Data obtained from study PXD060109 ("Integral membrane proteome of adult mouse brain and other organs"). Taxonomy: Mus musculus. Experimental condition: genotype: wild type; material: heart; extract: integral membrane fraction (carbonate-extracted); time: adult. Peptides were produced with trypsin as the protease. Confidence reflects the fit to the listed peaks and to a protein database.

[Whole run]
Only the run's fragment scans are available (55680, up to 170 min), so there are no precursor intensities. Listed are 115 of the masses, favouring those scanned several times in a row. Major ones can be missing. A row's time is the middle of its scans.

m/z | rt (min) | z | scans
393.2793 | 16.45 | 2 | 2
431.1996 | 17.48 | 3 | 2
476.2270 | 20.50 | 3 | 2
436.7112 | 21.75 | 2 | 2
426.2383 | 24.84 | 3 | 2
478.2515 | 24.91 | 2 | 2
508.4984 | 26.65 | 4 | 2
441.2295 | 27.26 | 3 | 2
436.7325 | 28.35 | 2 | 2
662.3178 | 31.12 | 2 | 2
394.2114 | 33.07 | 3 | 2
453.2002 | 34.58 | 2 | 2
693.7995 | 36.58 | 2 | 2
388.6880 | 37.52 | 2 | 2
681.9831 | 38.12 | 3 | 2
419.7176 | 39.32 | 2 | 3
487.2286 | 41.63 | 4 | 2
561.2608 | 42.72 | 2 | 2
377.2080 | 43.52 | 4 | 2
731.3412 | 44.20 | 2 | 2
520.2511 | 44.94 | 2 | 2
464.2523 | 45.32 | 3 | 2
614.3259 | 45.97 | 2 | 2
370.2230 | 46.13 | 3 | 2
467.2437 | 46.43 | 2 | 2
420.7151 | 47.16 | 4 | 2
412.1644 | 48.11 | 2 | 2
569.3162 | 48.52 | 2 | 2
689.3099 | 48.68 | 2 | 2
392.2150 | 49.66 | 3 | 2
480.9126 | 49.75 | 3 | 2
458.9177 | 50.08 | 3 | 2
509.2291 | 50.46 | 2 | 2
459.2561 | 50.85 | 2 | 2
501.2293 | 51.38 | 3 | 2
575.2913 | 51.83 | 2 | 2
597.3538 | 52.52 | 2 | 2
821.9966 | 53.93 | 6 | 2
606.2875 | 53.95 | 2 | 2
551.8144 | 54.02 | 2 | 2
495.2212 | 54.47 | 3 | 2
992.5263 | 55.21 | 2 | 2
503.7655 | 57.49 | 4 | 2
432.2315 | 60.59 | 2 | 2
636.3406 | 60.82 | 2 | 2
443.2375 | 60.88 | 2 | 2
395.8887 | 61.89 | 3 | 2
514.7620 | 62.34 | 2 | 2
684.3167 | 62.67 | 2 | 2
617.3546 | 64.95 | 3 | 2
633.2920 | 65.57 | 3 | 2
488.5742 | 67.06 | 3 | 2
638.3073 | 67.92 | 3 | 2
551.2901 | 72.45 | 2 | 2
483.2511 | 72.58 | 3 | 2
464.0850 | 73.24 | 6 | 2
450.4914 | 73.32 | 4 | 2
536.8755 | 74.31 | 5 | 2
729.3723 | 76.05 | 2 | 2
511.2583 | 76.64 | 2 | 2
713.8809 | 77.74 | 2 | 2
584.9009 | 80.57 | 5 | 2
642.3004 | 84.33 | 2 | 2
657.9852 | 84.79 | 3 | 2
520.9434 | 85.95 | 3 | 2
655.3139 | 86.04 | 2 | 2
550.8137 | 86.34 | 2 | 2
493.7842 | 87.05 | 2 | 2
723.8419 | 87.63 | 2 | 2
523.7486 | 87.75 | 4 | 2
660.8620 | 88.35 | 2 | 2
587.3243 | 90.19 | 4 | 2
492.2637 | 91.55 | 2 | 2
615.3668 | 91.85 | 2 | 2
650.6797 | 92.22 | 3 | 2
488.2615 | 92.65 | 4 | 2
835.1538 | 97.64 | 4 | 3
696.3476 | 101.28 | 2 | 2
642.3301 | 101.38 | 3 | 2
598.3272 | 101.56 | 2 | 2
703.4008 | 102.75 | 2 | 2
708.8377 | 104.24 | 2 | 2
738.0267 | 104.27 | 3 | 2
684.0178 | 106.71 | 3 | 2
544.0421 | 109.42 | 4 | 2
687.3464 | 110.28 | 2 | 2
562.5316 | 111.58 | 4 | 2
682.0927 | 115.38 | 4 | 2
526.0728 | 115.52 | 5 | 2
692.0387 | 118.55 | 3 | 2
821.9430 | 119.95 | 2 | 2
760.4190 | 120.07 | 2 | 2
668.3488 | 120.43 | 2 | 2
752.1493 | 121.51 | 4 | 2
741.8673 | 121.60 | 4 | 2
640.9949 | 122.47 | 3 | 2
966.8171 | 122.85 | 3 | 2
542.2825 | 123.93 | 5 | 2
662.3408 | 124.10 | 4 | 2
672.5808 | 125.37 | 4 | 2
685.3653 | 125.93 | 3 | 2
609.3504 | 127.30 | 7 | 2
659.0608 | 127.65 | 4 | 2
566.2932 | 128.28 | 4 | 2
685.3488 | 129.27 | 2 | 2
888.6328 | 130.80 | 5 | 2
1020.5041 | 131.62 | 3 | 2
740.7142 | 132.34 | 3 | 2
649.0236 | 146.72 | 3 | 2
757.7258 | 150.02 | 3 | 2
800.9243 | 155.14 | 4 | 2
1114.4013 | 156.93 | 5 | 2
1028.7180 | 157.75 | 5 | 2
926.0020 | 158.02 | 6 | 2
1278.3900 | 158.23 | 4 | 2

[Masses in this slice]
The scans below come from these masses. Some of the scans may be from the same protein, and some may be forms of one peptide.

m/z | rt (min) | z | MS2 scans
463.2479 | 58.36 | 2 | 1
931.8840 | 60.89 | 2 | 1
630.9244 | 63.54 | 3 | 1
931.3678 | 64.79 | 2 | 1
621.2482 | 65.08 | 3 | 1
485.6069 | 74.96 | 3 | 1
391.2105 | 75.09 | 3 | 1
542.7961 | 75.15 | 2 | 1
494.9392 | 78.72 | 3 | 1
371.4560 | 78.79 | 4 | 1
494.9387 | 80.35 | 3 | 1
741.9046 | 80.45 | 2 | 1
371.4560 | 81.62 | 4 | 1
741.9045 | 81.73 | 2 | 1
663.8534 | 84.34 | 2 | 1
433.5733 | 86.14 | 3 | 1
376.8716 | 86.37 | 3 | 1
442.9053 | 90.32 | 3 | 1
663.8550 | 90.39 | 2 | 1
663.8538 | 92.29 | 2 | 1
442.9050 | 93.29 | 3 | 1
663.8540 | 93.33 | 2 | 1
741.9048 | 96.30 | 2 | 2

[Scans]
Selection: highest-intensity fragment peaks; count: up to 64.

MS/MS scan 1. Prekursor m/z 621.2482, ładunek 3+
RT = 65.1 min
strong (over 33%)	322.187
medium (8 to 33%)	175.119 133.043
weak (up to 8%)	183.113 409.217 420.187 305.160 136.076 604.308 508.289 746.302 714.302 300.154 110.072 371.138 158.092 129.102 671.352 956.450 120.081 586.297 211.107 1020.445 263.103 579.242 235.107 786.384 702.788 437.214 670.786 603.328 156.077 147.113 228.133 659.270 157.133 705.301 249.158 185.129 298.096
Best hit: [-17.0265]-QVC[+57.0215]SSC[+57.0215]HSM[+15.9949]DYVAYR 99%
Source protein: Cytochrome c1, heme protein, mitochondrial (Cyc1, Q9D0M3)
Ions assigned: immonium H = 110.072; immonium C(cam) = 133.043; immonium Y = 136.076; y1-17 = 158.092; y1 = 175.119; a2 = 183.113; b2 = 211.107; b3 = 371.138; y3 = 409.217; y4 = 508.289; y10^2+ = 659.270; y11-64^2+ = 670.786; y5 = 671.352; y11^2+ = 702.788; y12-64^2+ = 714.302; y12^2+ = 746.302; y6 = 786.384; y8-64 = 956.450; y8 = 1020.445

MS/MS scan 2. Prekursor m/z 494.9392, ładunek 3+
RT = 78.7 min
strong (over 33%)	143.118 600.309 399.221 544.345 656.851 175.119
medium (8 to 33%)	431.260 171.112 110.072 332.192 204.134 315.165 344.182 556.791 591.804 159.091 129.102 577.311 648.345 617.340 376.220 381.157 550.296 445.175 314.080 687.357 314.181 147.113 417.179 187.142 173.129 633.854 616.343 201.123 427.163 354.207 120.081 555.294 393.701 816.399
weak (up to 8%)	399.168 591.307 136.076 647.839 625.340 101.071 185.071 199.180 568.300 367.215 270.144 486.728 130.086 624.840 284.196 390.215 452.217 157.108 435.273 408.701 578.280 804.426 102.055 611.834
Best hit: GLLSSLDHTS[+27.9949]IRR 25%; or GLLSSLDHT[+27.9949]SIRR 15%; or none of these 60%
Source protein: Cytochrome c1, heme protein, mitochondrial (Cyc1, Q9D0M3), if the peptide is right
Ions assigned for the leading candidate: immonium H = 110.072; a2 = 143.118; y1-18 = 157.108; b2 = 171.112; internal LS-28 = 173.129; y1 = 175.119; internal LS = 201.123; b3 = 284.196; y6-18^2+ = 390.215; y6^2+ = 399.221; y9^2+ = 556.791; y10-18^2+ = 591.307; y10^2+ = 600.309; y11-18^2+ = 647.839; y11^2+ = 656.851

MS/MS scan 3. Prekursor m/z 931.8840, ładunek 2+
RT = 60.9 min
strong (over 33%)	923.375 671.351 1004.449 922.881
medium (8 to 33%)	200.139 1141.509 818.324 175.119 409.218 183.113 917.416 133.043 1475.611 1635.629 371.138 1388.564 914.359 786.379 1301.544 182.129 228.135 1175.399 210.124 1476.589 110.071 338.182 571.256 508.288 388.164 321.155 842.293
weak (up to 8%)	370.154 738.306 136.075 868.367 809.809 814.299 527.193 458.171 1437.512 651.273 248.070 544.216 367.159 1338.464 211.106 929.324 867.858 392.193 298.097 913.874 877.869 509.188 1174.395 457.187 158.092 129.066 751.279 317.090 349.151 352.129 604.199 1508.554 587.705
Relative to scan 1, this peptide measures about 1.03 Da heavier. Shared peaks include scan 1's y1, y3, y4, y5 and y6.
Best hit: QVC[+57.0215]SSC[+57.0215]HSMDYVAYR 99%
Source protein: Cytochrome c1, heme protein, mitochondrial (Cyc1, Q9D0M3)
Ions assigned: immonium H = 110.071; immonium C(cam) = 133.043; immonium Y = 136.075; y1-17 = 158.092; y1 = 175.119; a2 = 200.139; b2-18 = 210.124; b2-17 = 211.106; b2 = 228.135; internal C[+57.0215]S = 248.070; internal C[+57.0215]H = 298.097; y2-17 = 321.155; y2 = 338.182; b3-18 = 370.154; b3-17 = 371.138; b3 = 388.164; y3-17 = 392.193; y3 = 409.218; b4-18 = 457.187; b4-17 = 458.171; y4 = 508.288; b5-18 = 544.216; y9^2+ = 571.256; b10-18^2+ = 587.705; y10^2+ = 651.273; y5 = 671.351; y12^2+ = 738.306; y6 = 786.379; y13-17^2+ = 809.809; y13^2+ = 818.324; b7-17 = 842.293; y14^2+ = 867.858; y7 = 917.416; p-18^2+ = 922.881; p-17^2+ = 923.375; b8-17 = 929.324; y8 = 1004.449; y9 = 1141.509; b10-17 = 1175.399; y10 = 1301.544; b11-17 = 1338.464; y11 = 1388.564; b12-17 = 1437.512; y12 = 1475.611; b13-17 = 1508.554; y13 = 1635.629

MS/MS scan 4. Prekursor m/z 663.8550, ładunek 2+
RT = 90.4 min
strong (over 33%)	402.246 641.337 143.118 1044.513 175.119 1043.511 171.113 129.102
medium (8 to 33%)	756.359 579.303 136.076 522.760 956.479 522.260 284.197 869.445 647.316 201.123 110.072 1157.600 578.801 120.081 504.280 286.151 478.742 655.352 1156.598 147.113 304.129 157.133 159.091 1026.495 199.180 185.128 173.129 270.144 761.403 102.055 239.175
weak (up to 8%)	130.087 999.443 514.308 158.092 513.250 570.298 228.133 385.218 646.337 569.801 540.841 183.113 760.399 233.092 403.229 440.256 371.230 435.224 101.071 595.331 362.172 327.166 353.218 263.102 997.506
Best hit: GLLSSLDHTS[+27.9949]IR 85%; or none of these 15%
Source protein: Cytochrome c1, heme protein, mitochondrial (Cyc1, Q9D0M3)
Ions assigned: immonium H = 110.072; a2 = 143.118; y1-17 = 158.092; b2 = 171.113; internal LS-28 = 173.129; y1 = 175.119; internal LS-18 = 183.113; internal LS = 201.123; b3 = 284.197; b4-18 = 353.218; b4 = 371.230; y3-18 = 385.218; y3 = 403.229; y7^2+ = 435.224; y8^2+ = 478.742; y4 = 504.280; y9-18^2+ = 513.250; y9^2+ = 522.260; y9^2+ 13C = 522.760; y10-18^2+ = 569.801; y10-18^2+ 13C = 570.298; y10^2+ = 578.801; y5 = 641.337; y6 = 756.359; y7 = 869.445; y8 = 956.479; y9 = 1043.511; y9 13C = 1044.513; y10 = 1156.598

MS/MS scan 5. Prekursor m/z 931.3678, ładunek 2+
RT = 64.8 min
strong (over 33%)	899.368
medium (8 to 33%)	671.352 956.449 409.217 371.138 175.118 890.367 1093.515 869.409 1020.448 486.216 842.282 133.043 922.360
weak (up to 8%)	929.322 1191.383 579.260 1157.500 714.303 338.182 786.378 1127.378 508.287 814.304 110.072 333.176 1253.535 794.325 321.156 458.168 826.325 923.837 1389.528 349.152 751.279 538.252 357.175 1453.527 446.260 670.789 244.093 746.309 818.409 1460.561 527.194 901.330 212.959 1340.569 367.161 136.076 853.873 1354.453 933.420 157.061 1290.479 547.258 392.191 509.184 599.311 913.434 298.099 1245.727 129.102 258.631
Same neutral mass as scan 1, at another charge and at about the same time. Recurring here: that scan's b3, y1, y3, y4, y5, y6, y8 and y12^2+.
Best hit: [-17.0265]-QVC[+57.0215]SSC[+57.0215]HSM[+15.9949]DYVAYR 99%
Source protein: Cytochrome c1, heme protein, mitochondrial (Cyc1, Q9D0M3)
Ions assigned: immonium H = 110.072; immonium C(cam) = 133.043; immonium Y = 136.076; y1 = 175.118; y2-17 = 321.156; y2 = 338.182; b3 = 371.138; y3-17 = 392.191; y3 = 409.217; b4 = 458.168; y4 = 508.287; b5-18 = 527.194; y9-64^2+ = 547.258; y9^2+ = 579.260; y5 = 671.352; y12-64^2+ = 714.303; y12^2+ = 746.309; y6 = 786.378; y13^2+ = 826.325; b7 = 842.282; y7-64 = 869.409; p-64^2+ = 899.368; a8 = 901.330; p-18^2+ = 922.360; b8 = 929.322; y7 = 933.420; y8-64 = 956.449; y8 = 1020.448; y9 = 1157.500; b10 = 1191.383; y10-64 = 1253.535; y11-64 = 1340.569; b11 = 1354.453; b12 = 1453.527; b13-64 = 1460.561

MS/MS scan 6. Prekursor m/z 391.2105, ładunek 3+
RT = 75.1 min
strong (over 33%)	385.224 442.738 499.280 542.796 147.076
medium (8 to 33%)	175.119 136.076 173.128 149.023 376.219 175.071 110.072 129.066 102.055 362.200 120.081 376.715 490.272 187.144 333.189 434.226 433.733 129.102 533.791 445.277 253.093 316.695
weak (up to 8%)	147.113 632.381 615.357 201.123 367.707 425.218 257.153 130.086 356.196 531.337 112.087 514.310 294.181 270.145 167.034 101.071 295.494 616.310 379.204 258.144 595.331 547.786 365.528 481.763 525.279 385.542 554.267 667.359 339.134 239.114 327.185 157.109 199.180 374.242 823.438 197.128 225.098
Best hit: SSLDHTSIRR 99%
Source protein: Cytochrome c1, heme protein, mitochondrial (Cyc1, Q9D0M3)
Ions assigned: immonium H = 110.072; immonium R-17 = 112.087; a2 = 147.076; y1-18 = 157.109; internal SL-28 = 173.128; b2 = 175.071; y1 = 175.119; internal SL = 201.123; internal DH-28 = 225.098; internal HT = 239.114; internal DH = 253.093; b3-18 = 270.145; y7^3+ = 295.494; y5^2+ = 316.695; y8^3+ = 333.189; y9^3+ = 362.200; y6-18^2+ = 376.219; y6-17^2+ = 376.715; y6^2+ = 385.224; y7-18^2+ = 433.733; y7-17^2+ = 434.226; y7^2+ = 442.738; y8-18^2+ = 490.272; y8^2+ = 499.280; y4-17 = 514.310; y4 = 531.337; y9-18^2+ = 533.791; y9^2+ = 542.796; y5-17 = 615.357; y5 = 632.381

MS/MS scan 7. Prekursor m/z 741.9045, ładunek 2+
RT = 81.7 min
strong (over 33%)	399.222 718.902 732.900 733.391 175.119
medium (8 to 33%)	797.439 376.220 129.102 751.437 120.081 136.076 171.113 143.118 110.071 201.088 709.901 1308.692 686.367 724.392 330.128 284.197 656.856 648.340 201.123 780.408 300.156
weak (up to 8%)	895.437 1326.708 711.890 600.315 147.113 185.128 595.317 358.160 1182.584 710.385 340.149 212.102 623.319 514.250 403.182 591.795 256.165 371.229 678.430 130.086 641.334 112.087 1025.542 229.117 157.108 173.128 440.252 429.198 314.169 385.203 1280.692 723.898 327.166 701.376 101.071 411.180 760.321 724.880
Against scan 4, the neutral mass is about 156.10 Da heavier. Shared peaks include that scan's b2, b3, b4 and y1. Shifted by that mass, divided by the ion's charge: scan 4's y5 to 797.439 (y6 here), y7 to 1025.542 (y8 here), y9^2+ to 600.315 (y10^2+ here), y10^2+ to 656.856 (y11^2+ here).
Best hit: GLLSSLDHTS[+27.9949]IRR 55%; or GLLSSLDHT[+27.9949]SIRR 30%
Source protein: Cytochrome c1, heme protein, mitochondrial (Cyc1, Q9D0M3)
Ions assigned for the leading candidate: immonium H = 110.071; immonium R-17 = 112.087; a2 = 143.118; y1-18 = 157.108; b2 = 171.113; internal LS-28 = 173.128; y1 = 175.119; internal LS = 201.123; internal LD = 229.117; b3 = 284.197; b4 = 371.229; y6^2+ = 399.222; internal SSLD = 403.182; b5-18 = 440.252; y10-17^2+ = 591.795; y10^2+ = 600.315; y11-17^2+ = 648.340; y11^2+ = 656.856; b7 = 686.367; p-18^2+ = 732.900; p-17^2+ = 733.391; y6-17 = 780.408; y6 = 797.439; y7-17 = 895.437; y8 = 1025.542; y10-17 = 1182.584; a12 = 1280.692; b12 = 1308.692

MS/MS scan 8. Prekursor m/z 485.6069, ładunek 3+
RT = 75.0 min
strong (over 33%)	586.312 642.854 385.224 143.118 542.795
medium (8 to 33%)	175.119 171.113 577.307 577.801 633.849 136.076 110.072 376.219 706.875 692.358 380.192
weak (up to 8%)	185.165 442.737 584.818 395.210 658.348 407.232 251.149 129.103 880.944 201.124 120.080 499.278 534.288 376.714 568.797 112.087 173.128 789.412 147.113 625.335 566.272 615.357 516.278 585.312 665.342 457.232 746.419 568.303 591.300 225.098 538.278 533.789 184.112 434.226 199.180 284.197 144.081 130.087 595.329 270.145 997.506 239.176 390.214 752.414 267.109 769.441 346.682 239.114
Against scan 6, the neutral mass is about 283.19 Da heavier. The peaks in common include that scan's y1, y6^2+, y7^2+, y8^2+ and y9^2+.
Best hit: GLLSSLDHTSIRR 99%
Source protein: Cytochrome c1, heme protein, mitochondrial (Cyc1, Q9D0M3)
Ions assigned: immonium H = 110.072; immonium R-17 = 112.087; a2 = 143.118; b2 = 171.113; internal LS-28 = 173.128; y1 = 175.119; internal LS = 201.124; internal HT = 239.114; b3 = 284.197; y6-18^2+ = 376.219; y6-17^2+ = 376.714; y6^2+ = 385.224; y7-17^2+ = 434.226; y7^2+ = 442.737; y8^2+ = 499.278; y9-18^2+ = 533.789; y9-17^2+ = 534.288; y9^2+ = 542.795; y10-18^2+ = 577.307; y10-17^2+ = 577.801; y10^2+ = 586.312; y5-17 = 615.357; y11-18^2+ = 633.849; y11^2+ = 642.854; y6-17 = 752.414; y6 = 769.441
Probable co-eluting peptide: IHEWVPPSTPYK, charge 3, m/z 485.25; its peaks: y1 = 147.113; b2 = 251.149; b3 = 380.192; y3 = 407.232; b4 = 566.272; b5 = 665.342; y6 = 692.358; y7 = 789.412

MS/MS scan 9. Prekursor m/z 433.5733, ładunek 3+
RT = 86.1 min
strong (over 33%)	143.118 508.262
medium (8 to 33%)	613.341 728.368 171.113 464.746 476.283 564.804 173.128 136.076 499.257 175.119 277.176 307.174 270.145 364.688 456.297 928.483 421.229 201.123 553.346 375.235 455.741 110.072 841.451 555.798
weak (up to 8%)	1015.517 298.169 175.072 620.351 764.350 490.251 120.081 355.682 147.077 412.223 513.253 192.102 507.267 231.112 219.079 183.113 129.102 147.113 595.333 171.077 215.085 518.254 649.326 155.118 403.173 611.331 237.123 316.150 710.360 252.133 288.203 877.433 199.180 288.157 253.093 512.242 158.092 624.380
Relative to scan 4, the neutral mass is about 28.00 Da lighter. Shared peaks include that scan's b2 and y1. Shifted by that mass: scan 4's y3 to 375.235, y4 to 476.283, y5 to 613.341, y6 to 728.368, y7 to 841.451.
Best hit: GLLSSLDHTSIR 99%
Source protein: Cytochrome c1, heme protein, mitochondrial (Cyc1, Q9D0M3)
Ions assigned: immonium H = 110.072; a2 = 143.118; internal SS-28 = 147.077; y1-17 = 158.092; b2 = 171.113; internal LS-28 = 173.128; internal SS = 175.072; y1 = 175.119; internal LS-18 = 183.113; internal LS = 201.123; internal DH = 253.093; internal LSS-18 = 270.145; internal LSS = 288.157; y2 = 288.203; y5-18^2+ = 298.169; y5^2+ = 307.174; internal SLD = 316.150; y6-18^2+ = 355.682; y6^2+ = 364.688; y3 = 375.235; b8^2+ = 412.223; y7^2+ = 421.229; y8-18^2+ = 455.741; y8^2+ = 464.746; y4 = 476.283; y9-18^2+ = 499.257; y9^2+ = 508.262; y10-18^2+ = 555.798; y10^2+ = 564.804; y5-18 = 595.333; y5 = 613.341; y6-18 = 710.360; y6 = 728.368; y7 = 841.451; y8 = 928.483; y9 = 1015.517

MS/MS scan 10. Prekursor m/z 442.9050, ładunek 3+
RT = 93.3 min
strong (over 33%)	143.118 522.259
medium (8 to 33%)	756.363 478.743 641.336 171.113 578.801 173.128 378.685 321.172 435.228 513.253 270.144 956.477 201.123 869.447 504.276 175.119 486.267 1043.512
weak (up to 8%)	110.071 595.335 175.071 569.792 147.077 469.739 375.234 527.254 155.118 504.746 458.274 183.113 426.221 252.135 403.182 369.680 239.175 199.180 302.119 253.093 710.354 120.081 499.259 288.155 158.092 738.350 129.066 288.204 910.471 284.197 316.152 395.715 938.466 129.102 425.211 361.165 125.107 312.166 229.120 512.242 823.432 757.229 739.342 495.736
Same neutral mass as scan 4, at another charge, but 3 min later. A modification may sit on another residue here, which would move the fragments between the two sites. The peaks in common include scan 4's y6, y7, y7^2+, y8, y8^2+, y9, y9^2+ and y10^2+.
Best hit: GLLSSLDHT[+27.9949]SIR 85%; or none of these 15%
Source protein: Cytochrome c1, heme protein, mitochondrial (Cyc1, Q9D0M3)
Ions assigned: immonium H = 110.071; a2 = 143.118; internal SS-28 = 147.077; y1-17 = 158.092; b2 = 171.113; internal LS-28 = 173.128; internal SS = 175.071; y1 = 175.119; internal LS-18 = 183.113; internal LS = 201.123; internal LD = 229.120; internal DH = 253.093; internal LSS-18 = 270.144; b3 = 284.197; internal LSS = 288.155; y2 = 288.204; y5-18^2+ = 312.166; internal SLD = 316.152; y5^2+ = 321.172; y6-18^2+ = 369.680; y3 = 375.234; y6^2+ = 378.685; internal SSLD = 403.182; y7-18^2+ = 426.221; y7^2+ = 435.228; y8-18^2+ = 469.739; y8^2+ = 478.743; y4-18 = 486.267; y4 = 504.276; y9-18^2+ = 513.253; y9^2+ = 522.259; y10-18^2+ = 569.792; y10^2+ = 578.801; y5 = 641.336; y6-18 = 738.350; y6-17 = 739.342; y6 = 756.363; b8 = 823.432; y7 = 869.447; y8-18 = 938.466; y8 = 956.477; y9 = 1043.512

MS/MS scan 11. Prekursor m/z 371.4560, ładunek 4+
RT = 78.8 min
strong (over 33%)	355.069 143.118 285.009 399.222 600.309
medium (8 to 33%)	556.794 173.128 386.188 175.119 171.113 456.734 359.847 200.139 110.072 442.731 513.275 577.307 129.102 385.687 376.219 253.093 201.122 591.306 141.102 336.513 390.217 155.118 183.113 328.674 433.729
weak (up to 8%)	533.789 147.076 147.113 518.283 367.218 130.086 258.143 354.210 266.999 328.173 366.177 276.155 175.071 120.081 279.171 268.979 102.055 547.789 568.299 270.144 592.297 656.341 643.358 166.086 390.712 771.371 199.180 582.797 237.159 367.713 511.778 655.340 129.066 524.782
Relative to scan 8, the neutral mass is about 28.00 Da heavier. Shared peaks include scan 8's b2 and y1. Shifted by that mass, divided by the ion's charge: scan 8's y6^2+ to 399.222, y7^2+ to 456.734, y8^2+ to 513.275, y9^2+ to 556.794, y10^2+ to 600.309.
Best hit: GLLSSLDHTS[+27.9949]IRR 55%; or GLLSSLDHT[+27.9949]SIRR 30%; or none of these 15%
Source protein: Cytochrome c1, heme protein, mitochondrial (Cyc1, Q9D0M3)
Ions assigned for the leading candidate: immonium H = 110.072; a2 = 143.118; b2 = 171.113; y1 = 175.119; internal LDH = 366.177; y6-18^2+ = 390.217; y6-17^2+ = 390.712; y6^2+ = 399.222; y7^2+ = 456.734; y8^2+ = 513.275; y9-18^2+ = 547.789; y9^2+ = 556.794; y10-18^2+ = 591.306; y10^2+ = 600.309; y5-17 = 643.358

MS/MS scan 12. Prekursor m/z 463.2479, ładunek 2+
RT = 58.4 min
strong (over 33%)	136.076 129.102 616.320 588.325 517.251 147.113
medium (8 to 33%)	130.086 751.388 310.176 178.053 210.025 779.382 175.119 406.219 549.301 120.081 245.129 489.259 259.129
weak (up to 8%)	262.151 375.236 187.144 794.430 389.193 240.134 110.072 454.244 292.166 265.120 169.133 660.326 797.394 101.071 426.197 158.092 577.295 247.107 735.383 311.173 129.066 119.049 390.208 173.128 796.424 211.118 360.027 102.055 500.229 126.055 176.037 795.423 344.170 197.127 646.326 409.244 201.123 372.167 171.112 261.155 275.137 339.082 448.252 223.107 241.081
Best hit: [+27.9949]-RGFQVYK 75%; or none of these 25%
Source protein: Cytochrome c1, heme protein, mitochondrial (Cyc1, Q9D0M3), if the peptide is right
Ions assigned: immonium Q = 101.071; immonium F = 120.081; y1-18 = 129.102; y1-17 = 130.086; immonium Y = 136.076; y1 = 147.113; b4^2+ = 259.129; y2-18 = 292.166; y2 = 310.176; b3-17 = 372.167; b3 = 389.193; y3 = 409.244; p-18^2+ = 454.244; a4 = 489.259; b4-17 = 500.229; b4 = 517.251; a5 = 588.325; b5 = 616.320; a6 = 751.388; b6 = 779.382

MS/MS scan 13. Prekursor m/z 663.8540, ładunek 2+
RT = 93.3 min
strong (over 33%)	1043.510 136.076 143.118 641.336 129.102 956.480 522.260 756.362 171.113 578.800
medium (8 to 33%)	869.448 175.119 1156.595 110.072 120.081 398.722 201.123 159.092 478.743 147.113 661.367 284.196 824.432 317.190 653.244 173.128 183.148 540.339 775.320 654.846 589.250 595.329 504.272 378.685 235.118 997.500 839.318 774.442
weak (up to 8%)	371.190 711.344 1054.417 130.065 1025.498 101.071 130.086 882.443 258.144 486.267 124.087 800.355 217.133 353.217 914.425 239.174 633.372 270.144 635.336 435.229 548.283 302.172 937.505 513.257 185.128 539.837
The same neutral mass as scan 10, in a different charge state and at about the same time. A modification may sit on another residue here, which would move the fragments between the two sites. Recurring here: that scan's y6^2+, y7, y7^2+, y8, y8^2+, y9, y9^2+ and y10^2+.
Best hit: GLLSSLDHTS[+27.9949]IR 55%; or GLLSSLDHT[+27.9949]SIR 30%
Source protein: Cytochrome c1, heme protein, mitochondrial (Cyc1, Q9D0M3)
Ions assigned for the leading candidate: immonium H = 110.072; a2 = 143.118; b2 = 171.113; internal LS-28 = 173.128; y1 = 175.119; internal LS = 201.123; b3 = 284.196; b4-18 = 353.217; y6^2+ = 378.685; y7^2+ = 435.229; y8^2+ = 478.743; y4-18 = 486.267; y4 = 504.272; y9-18^2+ = 513.257; y9^2+ = 522.260; y10^2+ = 578.800; y5 = 641.336; p-18^2+ = 654.846; y6 = 756.362; y7 = 869.448; y8 = 956.480; y9-18 = 1025.498; y9 = 1043.510; y10 = 1156.595

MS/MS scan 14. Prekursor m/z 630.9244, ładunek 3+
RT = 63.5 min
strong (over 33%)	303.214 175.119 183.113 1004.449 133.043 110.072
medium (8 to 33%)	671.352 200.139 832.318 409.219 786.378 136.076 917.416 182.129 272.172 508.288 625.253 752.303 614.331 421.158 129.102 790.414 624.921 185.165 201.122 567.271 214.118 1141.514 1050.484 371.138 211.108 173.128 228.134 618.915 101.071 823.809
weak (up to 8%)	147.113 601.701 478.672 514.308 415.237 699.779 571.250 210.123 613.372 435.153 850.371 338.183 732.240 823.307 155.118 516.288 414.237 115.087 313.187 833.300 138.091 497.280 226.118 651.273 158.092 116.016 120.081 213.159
Best hit: QVC[+57.0215]S[+27.9949]SC[+57.0215]HSMDYVAYR 45%; or QVC[+57.0215]SS[+27.9949]C[+57.0215]HSMDYVAYR 45%
Source protein: Cytochrome c1, heme protein, mitochondrial (Cyc1, Q9D0M3)
Ions assigned for the leading candidate: a1 = 101.071; immonium H = 110.072; immonium C(cam) = 133.043; immonium Y = 136.076; y1-17 = 158.092; y1 = 175.119; a2 = 200.139; b2-18 = 210.123; b2-17 = 211.108; b2 = 228.134; y2 = 338.183; b3-17 = 371.138; y3 = 409.219; b7-18^2+ = 435.153; b8-18^2+ = 478.672; y4 = 508.288; b10-18^2+ = 601.701; p-18^3+ = 624.921; p-17^3+ = 625.253; y10^2+ = 651.273; y5 = 671.352; b6-18 = 732.240; y12^2+ = 752.303; y6 = 786.378; y13-18^2+ = 823.307; y13-17^2+ = 823.809; y13^2+ = 832.318; y7 = 917.416; y8 = 1004.449; y9 = 1141.514

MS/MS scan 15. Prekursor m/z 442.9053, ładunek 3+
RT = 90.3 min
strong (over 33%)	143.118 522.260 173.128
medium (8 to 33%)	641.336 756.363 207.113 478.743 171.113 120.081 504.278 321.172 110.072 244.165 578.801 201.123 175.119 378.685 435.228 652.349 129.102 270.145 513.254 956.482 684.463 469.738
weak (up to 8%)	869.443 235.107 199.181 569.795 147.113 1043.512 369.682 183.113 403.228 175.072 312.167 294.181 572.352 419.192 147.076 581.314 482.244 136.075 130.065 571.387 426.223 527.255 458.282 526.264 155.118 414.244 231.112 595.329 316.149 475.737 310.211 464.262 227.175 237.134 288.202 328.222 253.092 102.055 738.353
Same precursor as scan 10, but 3 min earlier. A modification may sit on another residue here, which would move the fragments between the two sites. Shared peaks include scan 10's y6^2+, y7, y7^2+, y8, y8^2+, y9, y9^2+ and y10^2+.
Best hit: GLLSSLDHTS[+27.9949]IR 85%; or none of these 15%
Source protein: Cytochrome c1, heme protein, mitochondrial (Cyc1, Q9D0M3)
Ions assigned: immonium H = 110.072; a2 = 143.118; internal SS-28 = 147.076; b2 = 171.113; internal LS-28 = 173.128; internal SS = 175.072; y1 = 175.119; internal LS-18 = 183.113; internal LL-28 = 199.181; internal LS = 201.123; internal LL = 227.175; internal DH = 253.092; y2 = 288.202; y5-18^2+ = 312.167; internal SLD = 316.149; y5^2+ = 321.172; y6-18^2+ = 369.682; y6^2+ = 378.685; y3 = 403.228; y7-18^2+ = 426.223; y7^2+ = 435.228; y8-18^2+ = 469.738; y8^2+ = 478.743; y4 = 504.278; y9-18^2+ = 513.254; y9^2+ = 522.260; y10-18^2+ = 569.795; y10^2+ = 578.801; y5 = 641.336; y6-18 = 738.353; y6 = 756.363; y7 = 869.443; y8 = 956.482; y9 = 1043.512

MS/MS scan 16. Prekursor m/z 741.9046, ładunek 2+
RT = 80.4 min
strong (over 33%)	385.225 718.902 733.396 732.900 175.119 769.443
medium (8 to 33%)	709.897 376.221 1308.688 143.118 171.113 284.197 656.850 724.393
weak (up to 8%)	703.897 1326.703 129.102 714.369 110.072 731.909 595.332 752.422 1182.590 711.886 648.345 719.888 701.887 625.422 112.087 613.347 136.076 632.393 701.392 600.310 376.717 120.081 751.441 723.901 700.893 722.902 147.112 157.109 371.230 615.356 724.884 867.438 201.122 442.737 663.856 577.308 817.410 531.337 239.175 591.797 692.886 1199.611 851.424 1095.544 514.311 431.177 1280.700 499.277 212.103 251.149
Relative to scan 8, the neutral mass is about 28.00 Da heavier. Shared peaks include that scan's b2, b3, y1, y6, y6^2+, y7^2+ and y8^2+. Shifted by that mass, divided by the ion's charge: that scan's y10^2+ to 600.310, y11^2+ to 656.850.
Best hit: GLLSS[+27.9949]LDHTSIRR 90%
Source protein: Cytochrome c1, heme protein, mitochondrial (Cyc1, Q9D0M3)
Ions assigned: immonium H = 110.072; immonium R-17 = 112.087; a2 = 143.118; y1-18 = 157.109; b2 = 171.113; y1 = 175.119; internal LS = 201.122; b3 = 284.197; b4 = 371.230; y6-18^2+ = 376.221; y6-17^2+ = 376.717; y6^2+ = 385.225; internal SS[+27.9949]LD = 431.177; y7^2+ = 442.737; y8^2+ = 499.277; y4-17 = 514.311; y4 = 531.337; y10-17^2+ = 591.797; y10^2+ = 600.310; y5-17 = 615.356; y11-17^2+ = 648.345; y11^2+ = 656.850; b7 = 714.369; p-18^2+ = 732.900; p-17^2+ = 733.396; y6-18 = 751.441; y6-17 = 752.422; y6 = 769.443; b8 = 851.424; y7-17 = 867.438; y9-17 = 1095.544; y10-17 = 1182.590; y10 = 1199.611; a12 = 1280.700; b12 = 1308.688

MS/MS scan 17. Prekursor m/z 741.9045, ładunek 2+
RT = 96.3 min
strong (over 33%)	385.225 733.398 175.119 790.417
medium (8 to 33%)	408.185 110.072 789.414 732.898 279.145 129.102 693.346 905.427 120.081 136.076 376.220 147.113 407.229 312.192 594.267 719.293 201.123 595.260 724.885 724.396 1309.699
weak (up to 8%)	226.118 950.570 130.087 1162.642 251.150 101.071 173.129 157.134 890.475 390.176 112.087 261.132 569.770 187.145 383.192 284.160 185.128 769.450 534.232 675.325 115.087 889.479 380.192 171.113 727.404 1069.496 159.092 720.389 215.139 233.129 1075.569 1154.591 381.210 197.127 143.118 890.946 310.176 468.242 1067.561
Best hit: [+27.9949]-GLLSSLDHTSIRR 35%; or none of these 65%
Source protein: Cytochrome c1, heme protein, mitochondrial (Cyc1, Q9D0M3), if the peptide is right
Ions assigned: immonium H = 110.072; immonium R-17 = 112.087; a2 = 171.113; internal LS-28 = 173.129; y1 = 175.119; internal LS = 201.123; b3 = 312.192; y6-18^2+ = 376.220; b4-18 = 381.210; y6^2+ = 385.225; b5-18 = 468.242; p-18^2+ = 732.898; p-17^2+ = 733.398; y6 = 769.450; y9-17 = 1067.561; y10-17 = 1154.591

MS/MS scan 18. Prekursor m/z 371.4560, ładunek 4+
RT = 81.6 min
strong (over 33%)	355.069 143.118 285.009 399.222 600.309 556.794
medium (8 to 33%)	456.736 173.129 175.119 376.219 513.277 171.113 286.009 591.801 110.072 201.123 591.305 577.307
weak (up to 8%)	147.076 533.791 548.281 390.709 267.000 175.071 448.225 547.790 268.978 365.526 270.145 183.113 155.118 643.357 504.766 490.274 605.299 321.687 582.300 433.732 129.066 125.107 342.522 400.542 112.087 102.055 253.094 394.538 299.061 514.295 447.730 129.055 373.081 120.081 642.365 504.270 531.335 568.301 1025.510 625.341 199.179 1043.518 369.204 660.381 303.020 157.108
The same neutral mass as scan 16, in a different charge state. A modification may sit on another residue here, which would move the fragments between the two sites. Recurring here: that scan's b2, y1, y4 and y10^2+.
Best hit: GLLSSLDHT[+27.9949]SIRR 75%; or GLLSSLDHTS[+27.9949]IRR 15%
Source protein: Cytochrome c1, heme protein, mitochondrial (Cyc1, Q9D0M3)
Ions assigned for the leading candidate: immonium H = 110.072; immonium R-17 = 112.087; a2 = 143.118; internal SS-28 = 147.076; y1-18 = 157.108; b2 = 171.113; internal LS-28 = 173.129; internal SS = 175.071; y1 = 175.119; internal LS-18 = 183.113; internal LS = 201.123; internal DH = 253.094; y5-18^2+ = 321.687; y8^3+ = 342.522; y6-17^2+ = 390.709; y6^2+ = 399.222; y10^3+ = 400.542; y7-18^2+ = 447.730; y7-17^2+ = 448.225; y7^2+ = 456.736; y8-18^2+ = 504.270; y8-17^2+ = 504.766; y8^2+ = 513.277; y4 = 531.335; y9-18^2+ = 547.790; y9-17^2+ = 548.281; y9^2+ = 556.794; y10-18^2+ = 591.305; y10-17^2+ = 591.801; y10^2+ = 600.309; y5-18 = 642.365; y5-17 = 643.357; y5 = 660.381

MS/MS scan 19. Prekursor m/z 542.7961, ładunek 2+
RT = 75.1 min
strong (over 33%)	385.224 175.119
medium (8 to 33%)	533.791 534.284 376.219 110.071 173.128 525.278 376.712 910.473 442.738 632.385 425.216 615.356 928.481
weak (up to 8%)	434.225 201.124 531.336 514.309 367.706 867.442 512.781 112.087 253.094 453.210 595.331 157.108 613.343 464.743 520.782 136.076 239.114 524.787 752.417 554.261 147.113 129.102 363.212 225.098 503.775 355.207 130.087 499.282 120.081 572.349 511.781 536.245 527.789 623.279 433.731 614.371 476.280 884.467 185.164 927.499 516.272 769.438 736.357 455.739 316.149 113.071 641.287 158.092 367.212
Against scan 6, the neutral mass is about 87.03 Da lighter. Shared peaks include that scan's y1, y4, y5, y6^2+, y7^2+ and y8^2+.
Best hit: SLDHTSIRR 99%
Source protein: Cytochrome c1, heme protein, mitochondrial (Cyc1, Q9D0M3)
Ions assigned: immonium H = 110.071; immonium R-17 = 112.087; y1-18 = 157.108; y1-17 = 158.092; a2 = 173.128; y1 = 175.119; b2 = 201.124; internal DH-28 = 225.098; internal HT = 239.114; internal DH = 253.094; b3 = 316.149; y6-18^2+ = 376.219; y6-17^2+ = 376.712; y6^2+ = 385.224; a4 = 425.216; y7-18^2+ = 433.731; y7-17^2+ = 434.225; y7^2+ = 442.738; b4 = 453.210; b8^2+ = 455.739; y8^2+ = 499.282; y4-17 = 514.309; y4 = 531.336; p-18^2+ = 533.791; p-17^2+ = 534.284; b5-18 = 536.245; b5 = 554.261; y5-18 = 614.371; y5-17 = 615.356; b6-18 = 623.279; y5 = 632.385; b6 = 641.287; b7-18 = 736.357; y6-17 = 752.417; y6 = 769.438; y7-17 = 867.442; y7 = 884.467; b8 = 910.473

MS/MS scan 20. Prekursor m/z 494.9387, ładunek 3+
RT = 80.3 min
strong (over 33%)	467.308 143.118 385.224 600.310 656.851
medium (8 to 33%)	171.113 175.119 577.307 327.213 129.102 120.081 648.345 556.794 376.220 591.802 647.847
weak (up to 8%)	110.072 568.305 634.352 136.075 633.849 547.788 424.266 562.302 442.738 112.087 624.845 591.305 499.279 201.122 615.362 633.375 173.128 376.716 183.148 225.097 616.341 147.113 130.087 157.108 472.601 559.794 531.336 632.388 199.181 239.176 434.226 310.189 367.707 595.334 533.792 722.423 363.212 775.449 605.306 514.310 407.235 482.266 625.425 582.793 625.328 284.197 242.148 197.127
Same neutral mass as scan 16, in a different charge state and at about the same time. Recurring here: scan 16's b3, y1, y4, y6^2+, y7^2+, y8^2+, y10^2+ and y11^2+.
Best hit: GLLSS[+27.9949]LDHTSIRR 85%; or none of these 15%
Source protein: Cytochrome c1, heme protein, mitochondrial (Cyc1, Q9D0M3)
Ions assigned: immonium H = 110.072; immonium R-17 = 112.087; a2 = 143.118; y1-18 = 157.108; b2 = 171.113; internal LS-28 = 173.128; y1 = 175.119; internal LS = 201.122; b3 = 284.197; y6-18^2+ = 376.220; y6-17^2+ = 376.716; y6^2+ = 385.224; y7-17^2+ = 434.226; y7^2+ = 442.738; y8^2+ = 499.279; y4-17 = 514.310; y4 = 531.336; y9-18^2+ = 547.788; y9^2+ = 556.794; y10-18^2+ = 591.305; y10-17^2+ = 591.802; y10^2+ = 600.310; y5-17 = 615.362; y5 = 632.388; y11-18^2+ = 647.847; y11-17^2+ = 648.345; y11^2+ = 656.851

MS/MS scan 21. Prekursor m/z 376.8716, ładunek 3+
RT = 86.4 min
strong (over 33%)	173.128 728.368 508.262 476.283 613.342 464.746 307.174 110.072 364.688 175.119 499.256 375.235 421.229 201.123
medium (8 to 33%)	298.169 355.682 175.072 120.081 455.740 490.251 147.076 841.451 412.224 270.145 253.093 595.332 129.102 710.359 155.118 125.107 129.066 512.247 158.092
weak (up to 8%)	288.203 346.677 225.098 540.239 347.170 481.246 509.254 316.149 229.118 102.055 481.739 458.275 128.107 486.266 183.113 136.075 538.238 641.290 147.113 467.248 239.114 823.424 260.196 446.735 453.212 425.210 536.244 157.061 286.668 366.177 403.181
Against scan 9, this peptide measures about 170.11 Da lighter. Shared peaks include scan 9's y5, y5^2+, y6, y6^2+, y7, y7^2+, y8^2+ and y9^2+.
Best hit: LSSLDHTSIR 99%
Source protein: Cytochrome c1, heme protein, mitochondrial (Cyc1, Q9D0M3)
Ions assigned: immonium H = 110.072; internal SS-28 = 147.076; internal SS-18 = 157.061; y1-17 = 158.092; a2 = 173.128; internal SS = 175.072; y1 = 175.119; b2-18 = 183.113; b2 = 201.123; internal DH-28 = 225.098; internal LD = 229.118; internal HT = 239.114; internal DH = 253.093; b3-18 = 270.145; y2 = 288.203; y5-18^2+ = 298.169; y5^2+ = 307.174; internal SLD = 316.149; y6-18^2+ = 355.682; y6^2+ = 364.688; internal LDH = 366.177; y3 = 375.235; internal SSLD = 403.181; y7-18^2+ = 412.224; y7^2+ = 421.229; internal SLDH = 453.212; y8-18^2+ = 455.740; y4-18 = 458.275; y8^2+ = 464.746; y4 = 476.283; y9-18^2+ = 499.256; y9^2+ = 508.262; y5-18 = 595.332; y5 = 613.342; y6-18 = 710.359; y6 = 728.368; y7 = 841.451

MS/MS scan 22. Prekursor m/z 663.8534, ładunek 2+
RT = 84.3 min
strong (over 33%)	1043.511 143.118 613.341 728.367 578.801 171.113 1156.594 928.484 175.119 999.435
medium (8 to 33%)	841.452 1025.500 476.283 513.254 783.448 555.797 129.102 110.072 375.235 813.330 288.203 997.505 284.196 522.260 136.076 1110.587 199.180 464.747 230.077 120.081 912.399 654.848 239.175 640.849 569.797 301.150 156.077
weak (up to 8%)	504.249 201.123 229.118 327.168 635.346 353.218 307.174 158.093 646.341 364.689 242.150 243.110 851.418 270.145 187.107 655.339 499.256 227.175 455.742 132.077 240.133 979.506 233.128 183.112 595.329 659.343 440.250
The same neutral mass as scan 10, in a different charge state, but 9 min earlier. A modification may sit on another residue here, which would move the fragments between the two sites. Shared peaks include scan 10's b2, b3, y1, y2, y3, y9, y9^2+ and y10^2+.
Best hit: GLLS[+27.9949]SLDHTSIR 90%
Source protein: Cytochrome c1, heme protein, mitochondrial (Cyc1, Q9D0M3)
Ions assigned: immonium H = 110.072; a2 = 143.118; y1-17 = 158.093; b2 = 171.113; y1 = 175.119; internal SL-18 = 183.112; internal LL-28 = 199.180; internal SL = 201.123; internal LL = 227.175; internal LS[+27.9949] = 229.118; b3 = 284.196; y2 = 288.203; y6^2+ = 364.689; y3 = 375.235; y8-18^2+ = 455.742; y8^2+ = 464.747; y4 = 476.283; y9-18^2+ = 513.254; y9^2+ = 522.260; y10-18^2+ = 569.797; y10^2+ = 578.801; y5-18 = 595.329; y5 = 613.341; y11^2+ = 635.346; p-18^2+ = 654.848; p-17^2+ = 655.339; y6 = 728.367; y7 = 841.452; b8 = 851.418; y8 = 928.484; y9-18 = 1025.500; y9 = 1043.511; y10 = 1156.594

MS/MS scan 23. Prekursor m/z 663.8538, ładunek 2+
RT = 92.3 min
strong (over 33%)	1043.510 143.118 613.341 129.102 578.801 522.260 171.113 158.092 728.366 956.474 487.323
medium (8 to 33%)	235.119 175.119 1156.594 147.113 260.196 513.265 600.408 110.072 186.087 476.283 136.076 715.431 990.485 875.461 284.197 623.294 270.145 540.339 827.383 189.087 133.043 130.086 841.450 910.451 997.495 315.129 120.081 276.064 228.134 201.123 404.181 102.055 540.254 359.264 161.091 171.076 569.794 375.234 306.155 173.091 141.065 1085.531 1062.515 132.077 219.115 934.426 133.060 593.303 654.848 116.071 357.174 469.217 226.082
The same neutral mass as scan 10, in a different charge state. A modification may sit on another residue here, which would move the fragments between the two sites. Shared peaks include that scan's b2, b3, y1, y3, y8, y9, y9^2+ and y10^2+.
Best hit: GLLSS[+27.9949]LDHTSIR 90%
Source protein: Cytochrome c1, heme protein, mitochondrial (Cyc1, Q9D0M3)
Ions assigned: immonium H = 110.072; a2 = 143.118; y1-17 = 158.092; internal TS-28 = 161.091; internal TS-18 = 171.076; b2 = 171.113; y1 = 175.119; internal TS = 189.087; internal LS = 201.123; b3 = 284.197; y3 = 375.234; y4 = 476.283; y9^2+ = 522.260; y10-18^2+ = 569.794; y10^2+ = 578.801; y5 = 613.341; p-18^2+ = 654.848; y6 = 728.366; y7 = 841.450; y8 = 956.474; y9 = 1043.510; y10 = 1156.594

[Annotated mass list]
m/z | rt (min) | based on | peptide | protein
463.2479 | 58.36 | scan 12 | [+27.9949]-RGFQVYK (uncertain) | Cyc1, if the peptide is right
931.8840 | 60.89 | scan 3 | QVC[+57.0215]SSC[+57.0215]HSMDYVAYR | Cyc1
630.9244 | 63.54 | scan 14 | QVC[+57.0215]S[+27.9949]SC[+57.0215]HSMDYVAYR (site uncertain) | Cyc1
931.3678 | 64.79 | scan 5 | [-17.0265]-QVC[+57.0215]SSC[+57.0215]HSM[+15.9949]DYVAYR | Cyc1
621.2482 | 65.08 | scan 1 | [-17.0265]-QVC[+57.0215]SSC[+57.0215]HSM[+15.9949]DYVAYR | Cyc1
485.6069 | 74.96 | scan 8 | GLLSSLDHTSIRR | Cyc1
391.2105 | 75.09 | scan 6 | SSLDHTSIRR | Cyc1
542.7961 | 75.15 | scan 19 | SLDHTSIRR | Cyc1
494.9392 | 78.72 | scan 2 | GLLSSLDHTS[+27.9949]IRR (only a guess) | Cyc1, if the peptide is right
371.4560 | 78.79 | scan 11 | GLLSSLDHTS[+27.9949]IRR (site uncertain) | Cyc1
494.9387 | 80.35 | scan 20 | GLLSS[+27.9949]LDHTSIRR | Cyc1
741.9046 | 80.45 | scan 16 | GLLSS[+27.9949]LDHTSIRR | Cyc1
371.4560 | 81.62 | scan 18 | GLLSSLDHT[+27.9949]SIRR (site uncertain) | Cyc1
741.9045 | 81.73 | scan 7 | GLLSSLDHTS[+27.9949]IRR (site uncertain) | Cyc1
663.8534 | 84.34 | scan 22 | GLLS[+27.9949]SLDHTSIR | Cyc1
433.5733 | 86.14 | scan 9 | GLLSSLDHTSIR | Cyc1
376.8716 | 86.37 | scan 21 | LSSLDHTSIR | Cyc1
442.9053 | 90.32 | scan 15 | GLLSSLDHTS[+27.9949]IR | Cyc1
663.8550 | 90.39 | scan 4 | GLLSSLDHTS[+27.9949]IR | Cyc1
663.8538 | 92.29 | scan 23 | GLLSS[+27.9949]LDHTSIR | Cyc1
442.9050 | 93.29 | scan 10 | GLLSSLDHT[+27.9949]SIR | Cyc1
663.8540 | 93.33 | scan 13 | GLLSSLDHTS[+27.9949]IR (site uncertain) | Cyc1
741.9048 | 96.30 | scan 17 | [+27.9949]-GLLSSLDHTSIRR (only a guess) | Cyc1, if the peptide is right

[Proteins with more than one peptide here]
- Scans 1, 3, 4, 5, 6, 7, 8, 9, 10, 11, 13, 14, 15, 16, 18, 19, 20, 21, 22 and 23: 6 peptides of Cytochrome c1, heme protein, mitochondrial (Cyc1, Q9D0M3). These scans cover residues 100-112 and 119-133 of its 325 residues. Scans 2, 12 and 17 may belong here too.